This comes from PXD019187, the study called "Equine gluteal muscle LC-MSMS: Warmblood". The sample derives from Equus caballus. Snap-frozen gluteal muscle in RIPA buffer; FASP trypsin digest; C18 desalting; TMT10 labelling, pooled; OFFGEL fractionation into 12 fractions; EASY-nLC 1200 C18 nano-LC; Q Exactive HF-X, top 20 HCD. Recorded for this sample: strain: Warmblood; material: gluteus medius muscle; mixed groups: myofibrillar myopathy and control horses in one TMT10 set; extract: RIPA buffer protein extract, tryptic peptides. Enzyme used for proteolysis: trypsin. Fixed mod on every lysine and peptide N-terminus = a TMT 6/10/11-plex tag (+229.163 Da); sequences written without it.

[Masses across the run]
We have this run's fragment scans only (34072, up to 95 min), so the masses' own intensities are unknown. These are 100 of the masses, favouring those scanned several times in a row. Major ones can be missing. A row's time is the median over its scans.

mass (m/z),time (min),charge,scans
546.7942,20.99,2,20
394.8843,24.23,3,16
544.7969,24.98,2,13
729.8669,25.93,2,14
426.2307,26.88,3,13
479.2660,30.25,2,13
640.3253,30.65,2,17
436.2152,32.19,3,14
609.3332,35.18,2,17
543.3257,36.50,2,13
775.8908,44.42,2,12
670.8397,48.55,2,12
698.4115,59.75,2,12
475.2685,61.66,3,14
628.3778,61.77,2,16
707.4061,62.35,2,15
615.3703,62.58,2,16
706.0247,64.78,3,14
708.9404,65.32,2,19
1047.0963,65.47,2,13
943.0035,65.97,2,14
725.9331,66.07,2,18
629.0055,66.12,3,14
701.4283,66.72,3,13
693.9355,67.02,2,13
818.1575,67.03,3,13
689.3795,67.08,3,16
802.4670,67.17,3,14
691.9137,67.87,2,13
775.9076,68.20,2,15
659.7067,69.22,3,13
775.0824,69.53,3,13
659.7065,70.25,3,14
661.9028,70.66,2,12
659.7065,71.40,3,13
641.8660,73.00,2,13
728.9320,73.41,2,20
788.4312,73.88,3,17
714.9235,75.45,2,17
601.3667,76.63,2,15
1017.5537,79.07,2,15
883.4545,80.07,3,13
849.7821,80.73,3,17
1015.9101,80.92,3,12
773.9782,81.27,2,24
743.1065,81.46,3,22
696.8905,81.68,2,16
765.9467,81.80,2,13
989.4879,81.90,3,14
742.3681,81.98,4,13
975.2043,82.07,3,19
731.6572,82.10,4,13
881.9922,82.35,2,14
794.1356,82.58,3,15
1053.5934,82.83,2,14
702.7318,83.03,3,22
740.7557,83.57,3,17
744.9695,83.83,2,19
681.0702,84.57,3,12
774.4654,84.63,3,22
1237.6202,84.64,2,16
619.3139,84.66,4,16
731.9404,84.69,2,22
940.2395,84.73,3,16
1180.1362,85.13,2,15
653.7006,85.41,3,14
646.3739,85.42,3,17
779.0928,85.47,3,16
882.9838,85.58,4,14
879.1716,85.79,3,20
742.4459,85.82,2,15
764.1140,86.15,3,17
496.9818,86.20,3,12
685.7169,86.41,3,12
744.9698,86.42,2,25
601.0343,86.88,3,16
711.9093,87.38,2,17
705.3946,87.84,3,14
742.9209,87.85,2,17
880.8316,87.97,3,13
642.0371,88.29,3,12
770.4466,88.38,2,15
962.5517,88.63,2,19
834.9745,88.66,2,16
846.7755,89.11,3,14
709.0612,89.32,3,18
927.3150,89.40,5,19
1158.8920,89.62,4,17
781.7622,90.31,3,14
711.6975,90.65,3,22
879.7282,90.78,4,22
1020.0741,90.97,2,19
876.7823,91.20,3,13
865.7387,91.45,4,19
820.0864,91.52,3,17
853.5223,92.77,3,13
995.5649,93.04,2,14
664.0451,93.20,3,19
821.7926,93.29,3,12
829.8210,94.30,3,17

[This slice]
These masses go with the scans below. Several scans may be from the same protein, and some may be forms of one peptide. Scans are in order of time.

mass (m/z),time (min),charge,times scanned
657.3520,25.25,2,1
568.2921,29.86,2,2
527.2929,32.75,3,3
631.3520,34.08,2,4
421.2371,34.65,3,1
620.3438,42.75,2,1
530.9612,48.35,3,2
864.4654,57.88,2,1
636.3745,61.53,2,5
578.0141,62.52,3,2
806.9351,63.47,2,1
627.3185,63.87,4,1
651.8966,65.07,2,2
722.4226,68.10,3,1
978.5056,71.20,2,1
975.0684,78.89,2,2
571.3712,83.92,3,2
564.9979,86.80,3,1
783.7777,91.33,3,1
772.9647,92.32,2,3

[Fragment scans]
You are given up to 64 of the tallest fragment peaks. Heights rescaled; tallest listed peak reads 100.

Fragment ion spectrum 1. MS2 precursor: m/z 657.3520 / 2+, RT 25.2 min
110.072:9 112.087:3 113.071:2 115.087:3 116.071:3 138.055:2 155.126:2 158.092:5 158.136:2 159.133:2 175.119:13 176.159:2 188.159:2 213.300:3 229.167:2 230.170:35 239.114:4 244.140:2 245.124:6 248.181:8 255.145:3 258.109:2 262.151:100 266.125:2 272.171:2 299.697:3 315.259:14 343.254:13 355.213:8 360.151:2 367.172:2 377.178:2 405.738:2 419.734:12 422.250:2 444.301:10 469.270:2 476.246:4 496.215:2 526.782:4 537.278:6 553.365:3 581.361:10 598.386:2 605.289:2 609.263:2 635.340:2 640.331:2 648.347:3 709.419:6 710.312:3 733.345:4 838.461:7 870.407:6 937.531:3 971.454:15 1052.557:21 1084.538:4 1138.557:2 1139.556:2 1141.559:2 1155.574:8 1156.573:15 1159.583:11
Annotation: 110.072 H immonium; 112.087 R-NH3 immonium; 158.092 y1-NH3; 175.119 y1; 230.170 whole tag; 239.114 int TH; 244.140 y2-H2O; 245.124 y2-NH3; 258.109 int QE; 262.151 y2; 266.125 int HQ; 315.259 a1; 343.254 b1; 355.213 b4++; 360.151 y3-NH3; 367.172 int THQ; 377.178 y3; 419.734 b5++; 444.301 b2; 469.270 b6++; 476.246 y4; 496.215 int THQE; 526.782 b7++; 553.365 a3; 581.361 b3; 605.289 y5; 648.347 precursor-H2O++; 709.419 b4; 733.345 y6; 838.461 b5; 870.407 y7; 937.531 b6; 971.454 y8; 1052.557 b7
Peptide: ITHQEVDSR
Estimated confidence: confident
Source protein: Histone-lysine N-methyltransferase SETD7 (SETD7, A0A3Q2KSV8)

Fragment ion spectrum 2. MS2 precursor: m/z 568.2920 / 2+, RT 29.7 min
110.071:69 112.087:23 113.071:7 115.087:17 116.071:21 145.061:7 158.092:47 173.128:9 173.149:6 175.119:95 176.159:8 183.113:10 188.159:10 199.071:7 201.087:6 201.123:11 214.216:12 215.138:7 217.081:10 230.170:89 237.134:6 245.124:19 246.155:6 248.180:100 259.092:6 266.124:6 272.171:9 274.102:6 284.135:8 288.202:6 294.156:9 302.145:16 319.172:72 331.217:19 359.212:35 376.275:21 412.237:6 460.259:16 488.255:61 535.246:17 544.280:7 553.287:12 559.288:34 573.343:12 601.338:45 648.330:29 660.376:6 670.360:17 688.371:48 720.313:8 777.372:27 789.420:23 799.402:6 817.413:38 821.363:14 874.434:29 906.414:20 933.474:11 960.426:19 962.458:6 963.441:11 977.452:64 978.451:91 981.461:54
Annotation: 112.087 R-NH3 immonium; 145.061 int GS; 158.092 y1-NH3; 173.128 int LS-CO; 175.119 y1; 183.113 int LS-H2O; 199.071 int SE-H2O; 201.123 int LS; 217.081 int SE; 230.170 whole tag; 245.124 y2-NH3; 274.102 int SEG; 302.145 y3-NH3; 319.172 y3; 331.217 a1; 359.212 b1; 460.259 a2; 488.255 b2; 535.246 y5; 559.288 precursor-H2O++; 573.343 a3; 601.338 b3; 648.330 y6; 660.376 a4; 670.360 b4-H2O; 688.371 b4; 777.372 y7; 789.420 a5; 799.402 b5-H2O; 817.413 b5; 874.434 b6
Peptide: EELSEGSR
Estimated confidence: confident
Source protein: Trimeric intracellular cation channel type A (TMEM38A, F6RXY9)

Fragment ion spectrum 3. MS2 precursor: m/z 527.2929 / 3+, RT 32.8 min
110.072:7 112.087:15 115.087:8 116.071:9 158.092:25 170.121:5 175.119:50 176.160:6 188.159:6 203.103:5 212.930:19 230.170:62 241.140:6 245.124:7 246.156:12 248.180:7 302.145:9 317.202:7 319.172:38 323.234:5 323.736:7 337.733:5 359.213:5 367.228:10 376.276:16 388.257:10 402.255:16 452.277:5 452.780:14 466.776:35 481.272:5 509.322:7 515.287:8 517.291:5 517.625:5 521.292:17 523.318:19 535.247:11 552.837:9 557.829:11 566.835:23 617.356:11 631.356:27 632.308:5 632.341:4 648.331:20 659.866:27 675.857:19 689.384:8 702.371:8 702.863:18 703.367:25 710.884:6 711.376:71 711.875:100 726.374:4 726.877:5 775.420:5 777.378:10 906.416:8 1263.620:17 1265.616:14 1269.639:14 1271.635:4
Relative to scan 2, the neutral mass is about 444.29 Da heavier. Shared peaks include scan 2's y1, y3, y5, y6 and y7.
Annotation: 112.087 R-NH3 immonium; 158.092 y1-NH3; 175.119 y1; 230.170 whole tag; 245.124 y2-NH3; 302.145 y3-NH3; 317.202 b1; 319.172 y3; 337.733 b2++; 402.255 b3++; 466.776 b4++; 521.292 precursor-H2O+++; 523.318 b5++; 535.247 y5; 557.829 b6-H2O++; 566.835 b6++; 631.356 b7++; 632.341 y9++; 648.331 y6; 659.866 b8++; 777.378 y7; 906.416 y8
Peptide: SKEELSEGSR
Estimated confidence: confident
Source protein: Trimeric intracellular cation channel type A (TMEM38A, F6RXY9)

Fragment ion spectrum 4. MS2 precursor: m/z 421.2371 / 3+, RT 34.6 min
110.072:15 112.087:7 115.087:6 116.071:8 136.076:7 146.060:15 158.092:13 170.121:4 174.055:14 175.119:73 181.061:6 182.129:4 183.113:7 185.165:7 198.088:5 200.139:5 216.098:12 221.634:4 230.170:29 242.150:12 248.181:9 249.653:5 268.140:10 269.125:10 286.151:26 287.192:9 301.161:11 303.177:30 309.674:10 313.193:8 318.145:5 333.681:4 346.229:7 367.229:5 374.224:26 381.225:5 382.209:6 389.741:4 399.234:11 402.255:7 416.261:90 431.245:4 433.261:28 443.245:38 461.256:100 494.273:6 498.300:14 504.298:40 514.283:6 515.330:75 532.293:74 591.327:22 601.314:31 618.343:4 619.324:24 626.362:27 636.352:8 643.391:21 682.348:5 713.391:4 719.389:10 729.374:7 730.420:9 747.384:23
Annotation: 112.087 R-NH3 immonium; 158.092 y1-NH3; 175.119 y1; 198.088 int SQ-H2O; 216.098 int SQ; 230.170 whole tag; 242.150 int LQ; 249.653 y4-NH3++; 286.151 y2-NH3; 287.192 b1; 303.177 y2; 346.229 a2; 374.224 b2; 399.234 y3-NH3; 416.261 y3; 433.261 a3; 443.245 b3-H2O; 461.256 b3; 498.300 y4-NH3; 504.298 a4; 514.283 b4-H2O; 515.330 y4; 532.293 b4; 591.327 a5; 601.314 b5-H2O; 619.324 b5; 626.362 y5-NH3; 643.391 y5; 713.391 y6-NH3; 719.389 a6; 729.374 b6-H2O; 730.420 y6; 747.384 b6
Peptide: GSSASQVLQR
Estimated confidence: confident
Source protein: Solute carrier family 25 member 3 (SLC25A3, F7D0U2)

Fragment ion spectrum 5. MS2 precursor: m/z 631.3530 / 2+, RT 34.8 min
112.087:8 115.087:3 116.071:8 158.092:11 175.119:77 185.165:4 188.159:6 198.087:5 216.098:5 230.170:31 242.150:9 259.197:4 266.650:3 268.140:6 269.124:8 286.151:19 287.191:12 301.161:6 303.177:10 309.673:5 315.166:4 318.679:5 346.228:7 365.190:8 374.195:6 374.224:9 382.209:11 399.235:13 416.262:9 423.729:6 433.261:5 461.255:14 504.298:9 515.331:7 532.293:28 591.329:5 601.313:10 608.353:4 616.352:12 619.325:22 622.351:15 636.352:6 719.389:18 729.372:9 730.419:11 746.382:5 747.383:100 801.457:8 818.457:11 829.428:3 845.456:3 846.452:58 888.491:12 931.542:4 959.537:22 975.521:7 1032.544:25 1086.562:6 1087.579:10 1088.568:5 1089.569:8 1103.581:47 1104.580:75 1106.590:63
Same neutral mass as scan 4, at another charge and at about the same time. Shared peaks include that scan's b4, b5, b6, y1, y2, y3, y4 and y6.
Annotation: 112.087 R-NH3 immonium; 158.092 y1-NH3; 175.119 y1; 198.087 int SQ-H2O; 216.098 int SQ; 230.170 whole tag; 242.150 int LQ; 259.197 a1; 286.151 y2-NH3; 287.191 b1; 303.177 y2; 315.166 int SQV; 346.228 a2; 374.224 b2; 399.235 y3-NH3; 416.262 y3; 433.261 a3; 461.255 b3; 504.298 a4; 515.331 y4; 532.293 b4; 591.329 a5; 601.313 b5-H2O; 619.325 b5; 622.351 precursor-H2O++; 719.389 a6; 729.372 b6-H2O; 730.419 y6; 747.383 b6; 801.457 y7; 818.457 a7; 829.428 b7-NH3; 846.452 b7; 888.491 y8; 931.542 a8; 959.537 b8; 975.521 y9
Peptide: GSSASQVLQR
Estimated confidence: confident
Source protein: Solute carrier family 25 member 3 (SLC25A3, F7D0U2)

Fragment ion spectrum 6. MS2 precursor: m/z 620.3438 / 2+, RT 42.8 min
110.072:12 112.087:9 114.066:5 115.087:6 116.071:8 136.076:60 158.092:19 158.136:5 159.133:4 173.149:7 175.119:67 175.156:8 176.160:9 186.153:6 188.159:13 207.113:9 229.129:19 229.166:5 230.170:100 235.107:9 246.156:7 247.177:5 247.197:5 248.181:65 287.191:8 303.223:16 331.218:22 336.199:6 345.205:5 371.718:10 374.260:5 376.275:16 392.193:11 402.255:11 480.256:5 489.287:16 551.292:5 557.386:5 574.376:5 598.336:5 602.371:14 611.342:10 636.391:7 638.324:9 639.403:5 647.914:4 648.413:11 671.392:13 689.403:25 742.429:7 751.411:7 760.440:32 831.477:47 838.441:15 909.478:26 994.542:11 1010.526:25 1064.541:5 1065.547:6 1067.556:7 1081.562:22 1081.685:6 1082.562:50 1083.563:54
Annotation: 112.087 R-NH3 immonium; 136.076 Y immonium; 158.092 y1-NH3; 175.119 y1; 207.113 int AY-CO; 229.129 y2-NH3; 230.170 whole tag; 235.107 int AY; 246.156 y2; 303.223 a1; 331.218 b1; 374.260 a2; 392.193 y3-NH3; 402.255 b2; 480.256 y4; 489.287 b3; 551.292 y5; 574.376 a4; 602.371 b4; 611.342 precursor-H2O++; 638.324 y6; 671.392 b5-H2O; 689.403 b5; 742.429 b6-H2O; 751.411 y7; 760.440 b6; 831.477 b7; 838.441 y8; 909.478 y9; 994.542 b8
Peptide: TASLSAAYAR
Estimated confidence: confident
Source protein: Transmembrane protein 177 (LOC111768877, A0A9L0RF30)

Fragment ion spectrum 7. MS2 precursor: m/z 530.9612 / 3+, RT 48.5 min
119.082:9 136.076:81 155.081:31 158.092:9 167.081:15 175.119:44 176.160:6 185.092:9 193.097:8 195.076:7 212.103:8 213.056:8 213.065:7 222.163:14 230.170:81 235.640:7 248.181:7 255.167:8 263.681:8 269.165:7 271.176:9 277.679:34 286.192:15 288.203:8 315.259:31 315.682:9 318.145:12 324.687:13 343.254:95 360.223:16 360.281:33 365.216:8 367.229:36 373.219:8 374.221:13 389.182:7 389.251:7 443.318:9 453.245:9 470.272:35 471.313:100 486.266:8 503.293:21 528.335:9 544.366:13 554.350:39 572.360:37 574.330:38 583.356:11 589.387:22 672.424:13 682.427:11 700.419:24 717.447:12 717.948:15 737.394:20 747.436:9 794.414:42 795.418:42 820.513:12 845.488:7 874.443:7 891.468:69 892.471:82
Annotation: 136.076 Y immonium; 155.081 int PG; 158.092 y1-NH3; 175.119 y1; 230.170 whole tag; 271.176 y2-NH3; 288.203 y2; 315.259 a1; 318.145 int PGY; 343.254 b1; 389.182 int PGYA; 389.251 y3; 443.318 a2; 471.313 b2; 486.266 y4-NH3; 503.293 y4; 544.366 a3; 554.350 b3-H2O; 572.360 b3; 574.330 y5; 672.424 a4; 700.419 b4; 737.394 y6; 794.414 y7; 795.418 y7 isotope; 874.443 y8-NH3; 891.468 y8
Peptide: IQTQPGYANTLR
Estimated confidence: confident
Source protein: Solute carrier family 25 member 3 (SLC25A3, F7D0U2)

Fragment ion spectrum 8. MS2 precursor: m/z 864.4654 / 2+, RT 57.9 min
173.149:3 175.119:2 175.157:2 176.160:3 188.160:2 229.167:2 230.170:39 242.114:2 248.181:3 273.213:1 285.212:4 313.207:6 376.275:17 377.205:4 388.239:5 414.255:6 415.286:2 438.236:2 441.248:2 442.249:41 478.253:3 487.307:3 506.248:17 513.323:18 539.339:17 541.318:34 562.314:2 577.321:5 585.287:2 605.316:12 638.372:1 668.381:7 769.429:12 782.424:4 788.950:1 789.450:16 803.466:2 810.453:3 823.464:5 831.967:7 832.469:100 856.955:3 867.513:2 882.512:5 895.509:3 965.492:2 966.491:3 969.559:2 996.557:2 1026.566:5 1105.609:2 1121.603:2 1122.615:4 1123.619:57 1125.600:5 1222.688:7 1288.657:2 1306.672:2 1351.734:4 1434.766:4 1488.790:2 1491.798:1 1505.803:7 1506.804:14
Annotation: 230.170 whole tag; 242.114 int PGS; 376.275 y1; 377.205 b1; 442.249 b2-CH4SO; 478.253 a2; 506.248 b2; 539.339 y2; 541.318 b3-CH4SO; 562.314 y8++; 577.321 a3; 585.287 int PGSITE; 605.316 b3; 638.372 b4-CH4SO; 668.381 y3; 769.429 y4; 782.424 b6-CH4SO; 832.469 precursor-CH4SO++; 882.512 y5; 895.509 b7-CH4SO; 996.557 b8-CH4SO; 1026.566 y7; 1105.609 y8-H2O; 1123.619 y8; 1125.600 b9-CH4SO; 1222.688 y9; 1288.657 b10-CH4SO; 1351.734 y10
Peptide: M(ox)EVPGSITEYK
Estimated confidence: confident
Source protein: Mannose-6-phosphate isomerase (MPI, A0A9L0S621)

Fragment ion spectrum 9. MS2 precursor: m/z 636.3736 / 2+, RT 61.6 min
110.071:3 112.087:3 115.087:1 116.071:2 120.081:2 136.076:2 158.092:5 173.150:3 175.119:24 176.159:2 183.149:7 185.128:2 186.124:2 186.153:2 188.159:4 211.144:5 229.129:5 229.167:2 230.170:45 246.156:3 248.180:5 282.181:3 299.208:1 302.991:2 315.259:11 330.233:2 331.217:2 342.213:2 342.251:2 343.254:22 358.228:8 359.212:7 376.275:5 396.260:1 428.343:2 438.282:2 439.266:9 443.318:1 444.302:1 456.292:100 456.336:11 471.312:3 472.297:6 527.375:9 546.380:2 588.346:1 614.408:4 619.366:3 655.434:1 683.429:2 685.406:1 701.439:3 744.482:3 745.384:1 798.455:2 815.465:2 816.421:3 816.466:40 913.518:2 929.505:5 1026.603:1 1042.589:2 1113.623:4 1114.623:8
Annotation: 112.087 R-NH3 immonium; 158.092 y1-NH3; 175.119 y1; 183.149 int PL-CO; 185.128 int LA; 211.144 int PL; 229.129 y2-NH3; 230.170 whole tag; 246.156 y2; 282.181 int PLA; 315.259 a1; 342.213 y3-NH3; 343.254 b1; 428.343 a2; 438.282 y4-H2O; 439.266 y4-NH3; 456.292 y4; 456.336 b2; 527.375 b3; 614.408 b4; 683.429 b5-H2O; 701.439 b5; 745.384 y7; 798.455 b6-H2O; 816.421 y8; 816.466 b6; 913.518 b7; 929.505 y9; 1026.603 b8
Peptide: LLASSDPLAR
Estimated confidence: confident
Source protein: Mannose-6-phosphate isomerase (MPI, A0A9L0S621)

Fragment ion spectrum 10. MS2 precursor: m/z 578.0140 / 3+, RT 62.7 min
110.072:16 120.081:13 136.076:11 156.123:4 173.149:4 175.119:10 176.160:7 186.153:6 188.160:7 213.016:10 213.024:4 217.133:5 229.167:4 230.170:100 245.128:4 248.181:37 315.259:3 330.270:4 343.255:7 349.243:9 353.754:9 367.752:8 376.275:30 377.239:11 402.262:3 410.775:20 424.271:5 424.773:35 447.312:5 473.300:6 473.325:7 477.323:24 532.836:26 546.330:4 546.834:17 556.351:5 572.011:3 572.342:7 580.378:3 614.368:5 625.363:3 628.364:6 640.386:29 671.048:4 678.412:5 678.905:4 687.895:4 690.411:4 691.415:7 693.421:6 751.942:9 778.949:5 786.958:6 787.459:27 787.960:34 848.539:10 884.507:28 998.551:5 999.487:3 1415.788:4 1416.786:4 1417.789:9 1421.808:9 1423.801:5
Annotation: 120.081 F immonium; 136.076 Y immonium; 230.170 whole tag; 349.243 a1; 367.752 b2++; 376.275 y1; 377.239 b1; 424.773 b3++; 473.300 b4++; 477.323 y2; 546.834 b5++; 572.011 precursor-H2O+++; 572.342 precursor-NH3+++; 628.364 b6++; 640.386 y3; 678.412 y7++; 787.459 y4; 848.539 b3; 884.507 y5; 998.551 y6
Peptide: FKNPFYTK
Estimated confidence: confident
Source protein: Myotubularin (MTM1, F6V954)

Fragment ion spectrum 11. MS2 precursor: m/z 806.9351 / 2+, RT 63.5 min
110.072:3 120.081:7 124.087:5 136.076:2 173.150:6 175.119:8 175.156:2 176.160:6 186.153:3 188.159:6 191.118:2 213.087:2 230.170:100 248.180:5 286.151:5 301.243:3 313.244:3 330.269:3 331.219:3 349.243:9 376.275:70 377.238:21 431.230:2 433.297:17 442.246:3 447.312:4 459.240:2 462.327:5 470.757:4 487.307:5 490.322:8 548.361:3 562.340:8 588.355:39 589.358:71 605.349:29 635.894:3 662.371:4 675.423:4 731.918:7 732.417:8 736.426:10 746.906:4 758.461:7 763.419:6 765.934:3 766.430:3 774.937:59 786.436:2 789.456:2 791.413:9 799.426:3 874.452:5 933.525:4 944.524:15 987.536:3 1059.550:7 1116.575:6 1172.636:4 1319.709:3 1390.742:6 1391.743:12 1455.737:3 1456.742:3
Annotation: 120.081 F immonium; 230.170 whole tag; 349.243 a1; 376.275 y1; 377.238 b1; 433.297 y2; 462.327 a2; 490.322 b2; 562.340 y3; 605.349 b3; 662.371 b4; 675.423 y4; 758.461 y5-CH4SO; 763.419 a5; 774.937 precursor-CH4SO++; 791.413 b5; 874.452 b6-CH4SO; 944.524 y7-CH4SO; 987.536 b7-CH4SO; 1059.550 y8-CH4SO; 1116.575 b8-CH4SO; 1172.636 y9-CH4SO
Peptide: FIDGEM(ox)IEGK
Estimated confidence: confident
Source protein: Histone-lysine N-methyltransferase SETD7 (SETD7, A0A3Q2KSV8)

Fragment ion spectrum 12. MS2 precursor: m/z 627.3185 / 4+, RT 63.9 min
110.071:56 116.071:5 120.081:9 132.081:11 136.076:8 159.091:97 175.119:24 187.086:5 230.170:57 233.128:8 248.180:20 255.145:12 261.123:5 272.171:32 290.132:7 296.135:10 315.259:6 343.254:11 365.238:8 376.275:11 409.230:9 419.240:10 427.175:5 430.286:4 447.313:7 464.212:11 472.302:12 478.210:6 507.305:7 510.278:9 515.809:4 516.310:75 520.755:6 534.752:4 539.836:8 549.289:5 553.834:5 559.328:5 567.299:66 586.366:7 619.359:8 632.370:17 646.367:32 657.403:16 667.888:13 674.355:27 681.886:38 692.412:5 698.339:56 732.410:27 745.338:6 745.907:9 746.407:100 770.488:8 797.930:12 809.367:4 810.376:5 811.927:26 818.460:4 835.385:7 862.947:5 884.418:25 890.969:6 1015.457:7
Annotation: 110.071 H immonium; 136.076 Y immonium; 159.091 W immonium; 175.119 y1; 230.170 whole tag; 233.128 int PY-CO; 255.145 y2-NH3; 261.123 int PY; 272.171 y2; 296.135 int GTH; 315.259 a1; 343.254 b1; 409.230 y3; 427.175 int MGTH; 430.286 b2; 507.305 b5-H2O++; 510.278 y4; 516.310 b5++; 549.289 y5-H2O; 559.328 b3; 567.299 y5; 646.367 b7++; 674.355 b4; 681.886 b8++; 698.339 y6; 746.407 b9++; 811.927 b10++; 884.418 y7; 1015.457 y8
Peptide: ISEDKPYAEMWMGTHPR
Estimated confidence: confident
Source protein: Mannose-6-phosphate isomerase (MPI, A0A9L0S621)

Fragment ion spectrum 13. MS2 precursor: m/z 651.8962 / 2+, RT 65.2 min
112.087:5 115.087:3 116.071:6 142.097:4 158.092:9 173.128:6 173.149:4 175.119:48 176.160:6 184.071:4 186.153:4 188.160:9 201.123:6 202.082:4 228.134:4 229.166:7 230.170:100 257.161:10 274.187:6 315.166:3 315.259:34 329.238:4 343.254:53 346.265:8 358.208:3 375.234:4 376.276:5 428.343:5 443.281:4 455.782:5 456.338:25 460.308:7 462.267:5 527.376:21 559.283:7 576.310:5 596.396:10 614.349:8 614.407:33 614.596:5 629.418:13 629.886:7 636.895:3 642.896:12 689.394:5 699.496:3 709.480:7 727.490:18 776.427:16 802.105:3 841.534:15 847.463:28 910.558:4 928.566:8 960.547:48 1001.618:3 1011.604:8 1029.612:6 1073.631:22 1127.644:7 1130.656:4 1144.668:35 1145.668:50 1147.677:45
Annotation: 112.087 R-NH3 immonium; 158.092 y1-NH3; 173.128 int SI-CO; 175.119 y1; 184.071 int NS-H2O; 201.123 int SI; 202.082 int NS; 228.134 int IN; 230.170 whole tag; 257.161 y2-NH3; 274.187 y2; 315.166 int SIN; 315.259 a1; 343.254 b1; 358.208 y3-NH3; 375.234 y3; 428.343 a2; 456.338 b2; 462.267 y4; 527.376 b3; 559.283 y5-NH3; 576.310 y5; 596.396 b4-H2O; 614.407 b4; 642.896 precursor-H2O++; 689.394 y6; 699.496 a5; 709.480 b5-H2O; 727.490 b5; 776.427 y7; 841.534 b6; 847.463 y8; 910.558 b7-H2O; 928.566 b7; 960.547 y9; 1001.618 a8; 1011.604 b8-H2O; 1029.612 b8
Peptide: LLASINSTVR
Estimated confidence: confident
Source protein: DNA damage-binding protein 1 (DDB1, A0A9L0SEP4)

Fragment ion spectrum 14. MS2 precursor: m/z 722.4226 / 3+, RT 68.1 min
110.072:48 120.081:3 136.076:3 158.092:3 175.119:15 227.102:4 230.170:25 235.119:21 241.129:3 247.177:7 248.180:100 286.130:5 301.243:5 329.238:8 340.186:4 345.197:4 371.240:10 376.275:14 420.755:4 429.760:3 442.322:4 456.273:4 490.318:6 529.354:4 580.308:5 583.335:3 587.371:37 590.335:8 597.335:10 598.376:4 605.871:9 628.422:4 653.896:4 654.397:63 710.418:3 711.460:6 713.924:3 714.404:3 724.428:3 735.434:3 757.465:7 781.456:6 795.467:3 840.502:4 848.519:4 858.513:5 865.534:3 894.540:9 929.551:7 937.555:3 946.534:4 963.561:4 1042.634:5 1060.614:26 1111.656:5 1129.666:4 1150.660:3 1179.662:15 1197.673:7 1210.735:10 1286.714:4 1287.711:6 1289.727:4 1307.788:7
Annotation: 110.072 H immonium; 230.170 whole tag; 235.119 int HP; 301.243 a1; 329.238 b1; 376.275 y1; 442.322 b2; 490.318 y2; 529.354 b3; 587.371 y3; 628.422 b4; 724.428 y4; 757.465 b5; 795.467 y5; 840.502 b6-H2O; 858.513 b6; 929.551 b7; 1042.634 b8; 1111.656 b9-H2O; 1129.666 b9
Peptide: VLSVETALSIQAHPNK
Estimated confidence: confident
Source protein: Mannose-6-phosphate isomerase (MPI, A0A9L0S621)

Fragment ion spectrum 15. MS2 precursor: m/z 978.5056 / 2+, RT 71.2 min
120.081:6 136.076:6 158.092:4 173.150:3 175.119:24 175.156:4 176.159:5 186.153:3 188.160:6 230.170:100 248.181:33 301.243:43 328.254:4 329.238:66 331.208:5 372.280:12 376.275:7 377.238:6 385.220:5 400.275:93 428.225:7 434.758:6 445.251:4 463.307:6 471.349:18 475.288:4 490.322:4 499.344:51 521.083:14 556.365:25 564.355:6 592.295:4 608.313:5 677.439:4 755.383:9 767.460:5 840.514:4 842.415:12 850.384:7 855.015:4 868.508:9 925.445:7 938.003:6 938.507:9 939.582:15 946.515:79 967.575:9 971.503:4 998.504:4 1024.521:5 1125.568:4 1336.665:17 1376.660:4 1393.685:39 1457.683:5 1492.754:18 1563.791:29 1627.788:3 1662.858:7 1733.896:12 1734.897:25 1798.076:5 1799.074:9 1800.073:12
Annotation: 120.081 F immonium; 136.076 Y immonium; 158.092 y1-NH3; 175.119 y1; 230.170 whole tag; 301.243 a1; 329.238 b1; 331.208 y3; 372.280 a2; 400.275 b2; 428.225 y4-NH3; 445.251 y4; 471.349 a3; 499.344 b3; 556.365 b4; 608.313 y5; 755.383 y6; 767.460 b6; 840.514 a7; 842.415 y7; 868.508 b7; 939.582 a8; 946.515 precursor-CH4SO++; 967.575 b8; 1024.521 y9-CH4SO; 1125.568 y10-CH4SO; 1336.665 y12-CH4SO; 1393.685 y13-CH4SO; 1457.683 y13; 1492.754 y14-CH4SO; 1563.791 y15-CH4SO; 1627.788 y15
Peptide: VAVGPNTVM(ox)SFYNGVR
Estimated confidence: confident
Source protein: Histone-lysine N-methyltransferase SETD7 (SETD7, A0A3Q2KSV8)

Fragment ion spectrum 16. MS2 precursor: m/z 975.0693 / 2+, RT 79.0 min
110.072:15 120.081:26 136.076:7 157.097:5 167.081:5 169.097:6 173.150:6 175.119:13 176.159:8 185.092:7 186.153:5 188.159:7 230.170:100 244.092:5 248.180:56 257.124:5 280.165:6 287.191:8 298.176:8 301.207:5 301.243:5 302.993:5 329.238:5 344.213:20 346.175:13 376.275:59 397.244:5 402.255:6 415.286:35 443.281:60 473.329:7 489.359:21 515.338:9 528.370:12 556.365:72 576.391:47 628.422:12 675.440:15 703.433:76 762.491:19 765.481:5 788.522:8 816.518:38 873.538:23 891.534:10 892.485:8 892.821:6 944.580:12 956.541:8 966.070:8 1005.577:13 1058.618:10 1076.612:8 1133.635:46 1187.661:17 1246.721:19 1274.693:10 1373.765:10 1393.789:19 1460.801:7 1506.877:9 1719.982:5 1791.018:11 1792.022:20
Annotation: 120.081 F immonium; 157.097 int GV; 230.170 whole tag; 244.092 int NE; 287.191 b1; 344.213 b2; 376.275 y1; 415.286 a3; 443.281 b3; 489.359 y2; 528.370 a4; 556.365 b4; 576.391 y3; 675.440 a5; 703.433 b5; 762.491 y5; 788.522 a6; 816.518 b6; 873.538 b7; 891.534 y6; 944.580 b8; 966.070 precursor-H2O++; 1005.577 y7; 1058.618 b9; 1076.612 y8; 1133.635 y9; 1187.661 b10; 1246.721 y10; 1274.693 b11; 1373.765 b12; 1393.789 y11; 1460.801 b13; 1506.877 y12
Peptide: GGVLFIGANESVSLK
Estimated confidence: confident
Source protein: Mannose-6-phosphate isomerase (MPI, A0A9L0S621)

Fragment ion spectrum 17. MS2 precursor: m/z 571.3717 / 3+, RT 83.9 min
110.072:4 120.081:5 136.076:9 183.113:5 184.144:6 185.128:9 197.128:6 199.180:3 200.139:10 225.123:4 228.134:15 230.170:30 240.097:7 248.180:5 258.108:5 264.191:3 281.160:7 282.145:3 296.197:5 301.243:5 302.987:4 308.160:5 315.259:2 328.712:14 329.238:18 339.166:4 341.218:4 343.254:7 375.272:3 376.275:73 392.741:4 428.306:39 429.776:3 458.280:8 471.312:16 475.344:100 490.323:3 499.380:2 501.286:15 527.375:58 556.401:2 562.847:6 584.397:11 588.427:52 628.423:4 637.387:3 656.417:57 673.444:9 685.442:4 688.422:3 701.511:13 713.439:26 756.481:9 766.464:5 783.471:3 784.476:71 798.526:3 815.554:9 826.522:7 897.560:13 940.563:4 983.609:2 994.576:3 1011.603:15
Annotation: 200.139 int LN-CO; 228.134 int LN; 230.170 whole tag; 240.097 int EQ-H2O; 258.108 int EQ; 301.243 a1; 329.238 b1; 341.218 int LNL; 376.275 y1; 428.306 b2; 475.344 y2; 499.380 a3; 527.375 b3; 588.427 y3; 628.423 a4; 656.417 b4; 701.511 y4; 756.481 a5; 766.464 b5-H2O; 784.476 b5; 798.526 y5-NH3; 815.554 y5; 897.560 b6; 983.609 a7; 994.576 b7-NH3; 1011.603 b7
Peptide: VVVEQLNLLVK
Estimated confidence: confident
Source protein: Mannose-6-phosphate isomerase (MPI, A0A9L0S621)

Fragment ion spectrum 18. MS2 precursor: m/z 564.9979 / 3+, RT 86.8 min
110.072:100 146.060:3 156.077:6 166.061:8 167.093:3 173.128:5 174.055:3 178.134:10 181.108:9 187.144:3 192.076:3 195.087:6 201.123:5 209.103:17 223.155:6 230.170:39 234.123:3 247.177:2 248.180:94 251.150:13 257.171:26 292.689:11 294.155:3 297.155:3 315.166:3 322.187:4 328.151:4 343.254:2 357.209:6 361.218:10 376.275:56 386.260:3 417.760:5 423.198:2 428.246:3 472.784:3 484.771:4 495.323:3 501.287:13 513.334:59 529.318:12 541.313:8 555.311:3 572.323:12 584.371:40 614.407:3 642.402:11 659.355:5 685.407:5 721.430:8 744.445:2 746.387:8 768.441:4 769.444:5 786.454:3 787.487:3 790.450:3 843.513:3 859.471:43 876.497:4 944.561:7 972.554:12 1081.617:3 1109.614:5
Annotation: 110.072 H immonium; 173.128 int SL-CO; 181.108 int AH-CO; 201.123 int SL; 209.103 int AH; 230.170 whole tag; 257.171 y2++; 292.689 y3++; 376.275 y1; 495.323 y2-H2O; 513.334 y2; 555.311 b8++; 584.371 y3; 659.355 b10++; 1081.617 a8; 1109.614 b8
Peptide: FTRSSSLTAHK
Estimated confidence: confident
Source protein: Uncharacterized protein (LOC100058982, A0A9L0RQY2)

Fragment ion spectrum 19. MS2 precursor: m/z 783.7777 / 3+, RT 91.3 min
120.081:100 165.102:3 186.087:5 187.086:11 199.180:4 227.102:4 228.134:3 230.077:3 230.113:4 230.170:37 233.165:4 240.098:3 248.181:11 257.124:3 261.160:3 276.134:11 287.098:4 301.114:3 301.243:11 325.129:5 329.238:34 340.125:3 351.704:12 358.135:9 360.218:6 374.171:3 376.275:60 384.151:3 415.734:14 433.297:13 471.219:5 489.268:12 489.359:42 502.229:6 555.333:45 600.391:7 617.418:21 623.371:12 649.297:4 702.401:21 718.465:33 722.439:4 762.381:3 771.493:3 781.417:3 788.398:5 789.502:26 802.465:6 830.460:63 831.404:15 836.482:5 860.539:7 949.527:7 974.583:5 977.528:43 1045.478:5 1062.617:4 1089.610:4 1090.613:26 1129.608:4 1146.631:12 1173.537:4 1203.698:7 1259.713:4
Annotation: 120.081 F immonium; 186.087 int NA; 227.102 int PE; 230.077 int DN; 230.113 int TQ; 230.170 whole tag; 233.165 int FL-CO; 257.124 int NAA; 261.160 int FL; 276.134 int FQ; 287.098 int GDN; 301.114 int DNA; 301.243 a1; 329.238 b1; 358.135 int GDNA; 374.171 int PEF; 376.275 y1; 489.359 y2; 502.229 int PEFQ; 555.333 b3; 600.391 y3-NH3; 617.418 y3; 649.297 int PEFQF; 702.401 b4; 718.465 y4; 762.381 int PEFQFL; 771.493 y5-H2O; 789.502 y5; 802.465 a5; 830.460 b5; 860.539 y6; 949.527 a6; 974.583 y7; 977.528 b6; 1062.617 a7; 1089.610 y8; 1090.613 b7; 1129.608 y9-NH3; 1146.631 y9; 1203.698 b8; 1259.713 y10
Peptide: VPEFQFLIGDNAATQLK
Estimated confidence: confident
Source protein: Mannose-6-phosphate isomerase (MPI, A0A9L0S621)

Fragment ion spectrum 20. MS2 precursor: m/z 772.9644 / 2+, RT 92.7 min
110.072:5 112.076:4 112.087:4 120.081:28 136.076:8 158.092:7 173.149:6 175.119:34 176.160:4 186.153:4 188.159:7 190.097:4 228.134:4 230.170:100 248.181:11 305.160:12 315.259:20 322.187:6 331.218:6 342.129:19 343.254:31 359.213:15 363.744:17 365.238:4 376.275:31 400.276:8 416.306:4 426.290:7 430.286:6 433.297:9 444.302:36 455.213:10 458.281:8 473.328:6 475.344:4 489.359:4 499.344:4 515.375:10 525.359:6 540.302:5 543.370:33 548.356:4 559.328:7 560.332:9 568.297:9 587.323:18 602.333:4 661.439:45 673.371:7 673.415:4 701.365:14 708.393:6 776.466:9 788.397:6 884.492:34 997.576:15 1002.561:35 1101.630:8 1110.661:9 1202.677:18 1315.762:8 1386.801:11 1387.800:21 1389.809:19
Annotation: 112.087 R-NH3 immonium; 120.081 F immonium; 158.092 y1-NH3; 175.119 y1; 230.170 whole tag; 305.160 y2-NH3; 315.259 a1; 322.187 y2; 342.129 int PED; 343.254 b1; 416.306 a2; 426.290 b2-H2O; 444.302 b2; 455.213 int PEDL; 515.375 a3; 525.359 b3-H2O; 543.370 b3; 548.356 y4; 568.297 int PEDLL; 661.439 y5; 776.466 y6; 884.492 b6; 997.576 b7; 1002.561 y8; 1101.630 y9; 1110.661 b8; 1202.677 y10
Peptide: LTVPEDLLIFR
Estimated confidence: confident
Source protein: Mannose-6-phosphate isomerase (MPI, A0A9L0S621)

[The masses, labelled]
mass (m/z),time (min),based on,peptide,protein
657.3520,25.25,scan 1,ITHQEVDSR,SETD7
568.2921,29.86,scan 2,EELSEGSR,TMEM38A
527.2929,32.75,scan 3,SKEELSEGSR,TMEM38A
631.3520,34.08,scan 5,GSSASQVLQR,SLC25A3
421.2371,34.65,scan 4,GSSASQVLQR,SLC25A3
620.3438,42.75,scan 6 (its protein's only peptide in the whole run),TASLSAAYAR,Transmembrane protein 177 (A0A9L0RF30) (rests on one peptide)
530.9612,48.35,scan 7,IQTQPGYANTLR,SLC25A3
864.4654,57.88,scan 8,M(ox)EVPGSITEYK,MPI
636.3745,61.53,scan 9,LLASSDPLAR,MPI
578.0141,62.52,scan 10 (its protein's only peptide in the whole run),FKNPFYTK,MTM1 (rests on one peptide)
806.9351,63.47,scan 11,FIDGEM(ox)IEGK,SETD7
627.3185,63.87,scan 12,ISEDKPYAEMWMGTHPR,MPI
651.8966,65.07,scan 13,LLASINSTVR,DDB1
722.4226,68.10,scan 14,VLSVETALSIQAHPNK,MPI
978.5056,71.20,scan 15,VAVGPNTVM(ox)SFYNGVR,SETD7
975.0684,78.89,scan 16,GGVLFIGANESVSLK,MPI
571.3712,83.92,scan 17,VVVEQLNLLVK,MPI
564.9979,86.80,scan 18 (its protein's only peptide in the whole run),FTRSSSLTAHK,Uncharacterized protein (A0A9L0RQY2) (rests on one peptide)
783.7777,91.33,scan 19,VPEFQFLIGDNAATQLK,MPI
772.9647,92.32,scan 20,LTVPEDLLIFR,MPI

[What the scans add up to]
- Scans 1, 11 and 15: 3 peptides of Histone-lysine N-methyltransferase SETD7 (SETD7, A0A3Q2KSV8). These scans cover residues 278-287 and 353-377 of its 485 residues.
- Scans 2 and 3: 2 peptides of Trimeric intracellular cation channel type A (TMEM38A, F6RXY9). These scans cover residues 281-290 of its 298 residues.
- Scans 4, 5 and 7: 2 peptides of Solute carrier family 25 member 3 (SLC25A3, F7D0U2). These scans cover residues 234-245 and 340-349 of its 406 residues.
- Scans 8, 9, 12, 14, 16, 17, 19 and 20: 8 peptides of Mannose-6-phosphate isomerase (MPI, A0A9L0S621). These scans cover residues 74-100, 144-159, 208-224, 252-262, 394-404 and 437-462 of its 467 residues.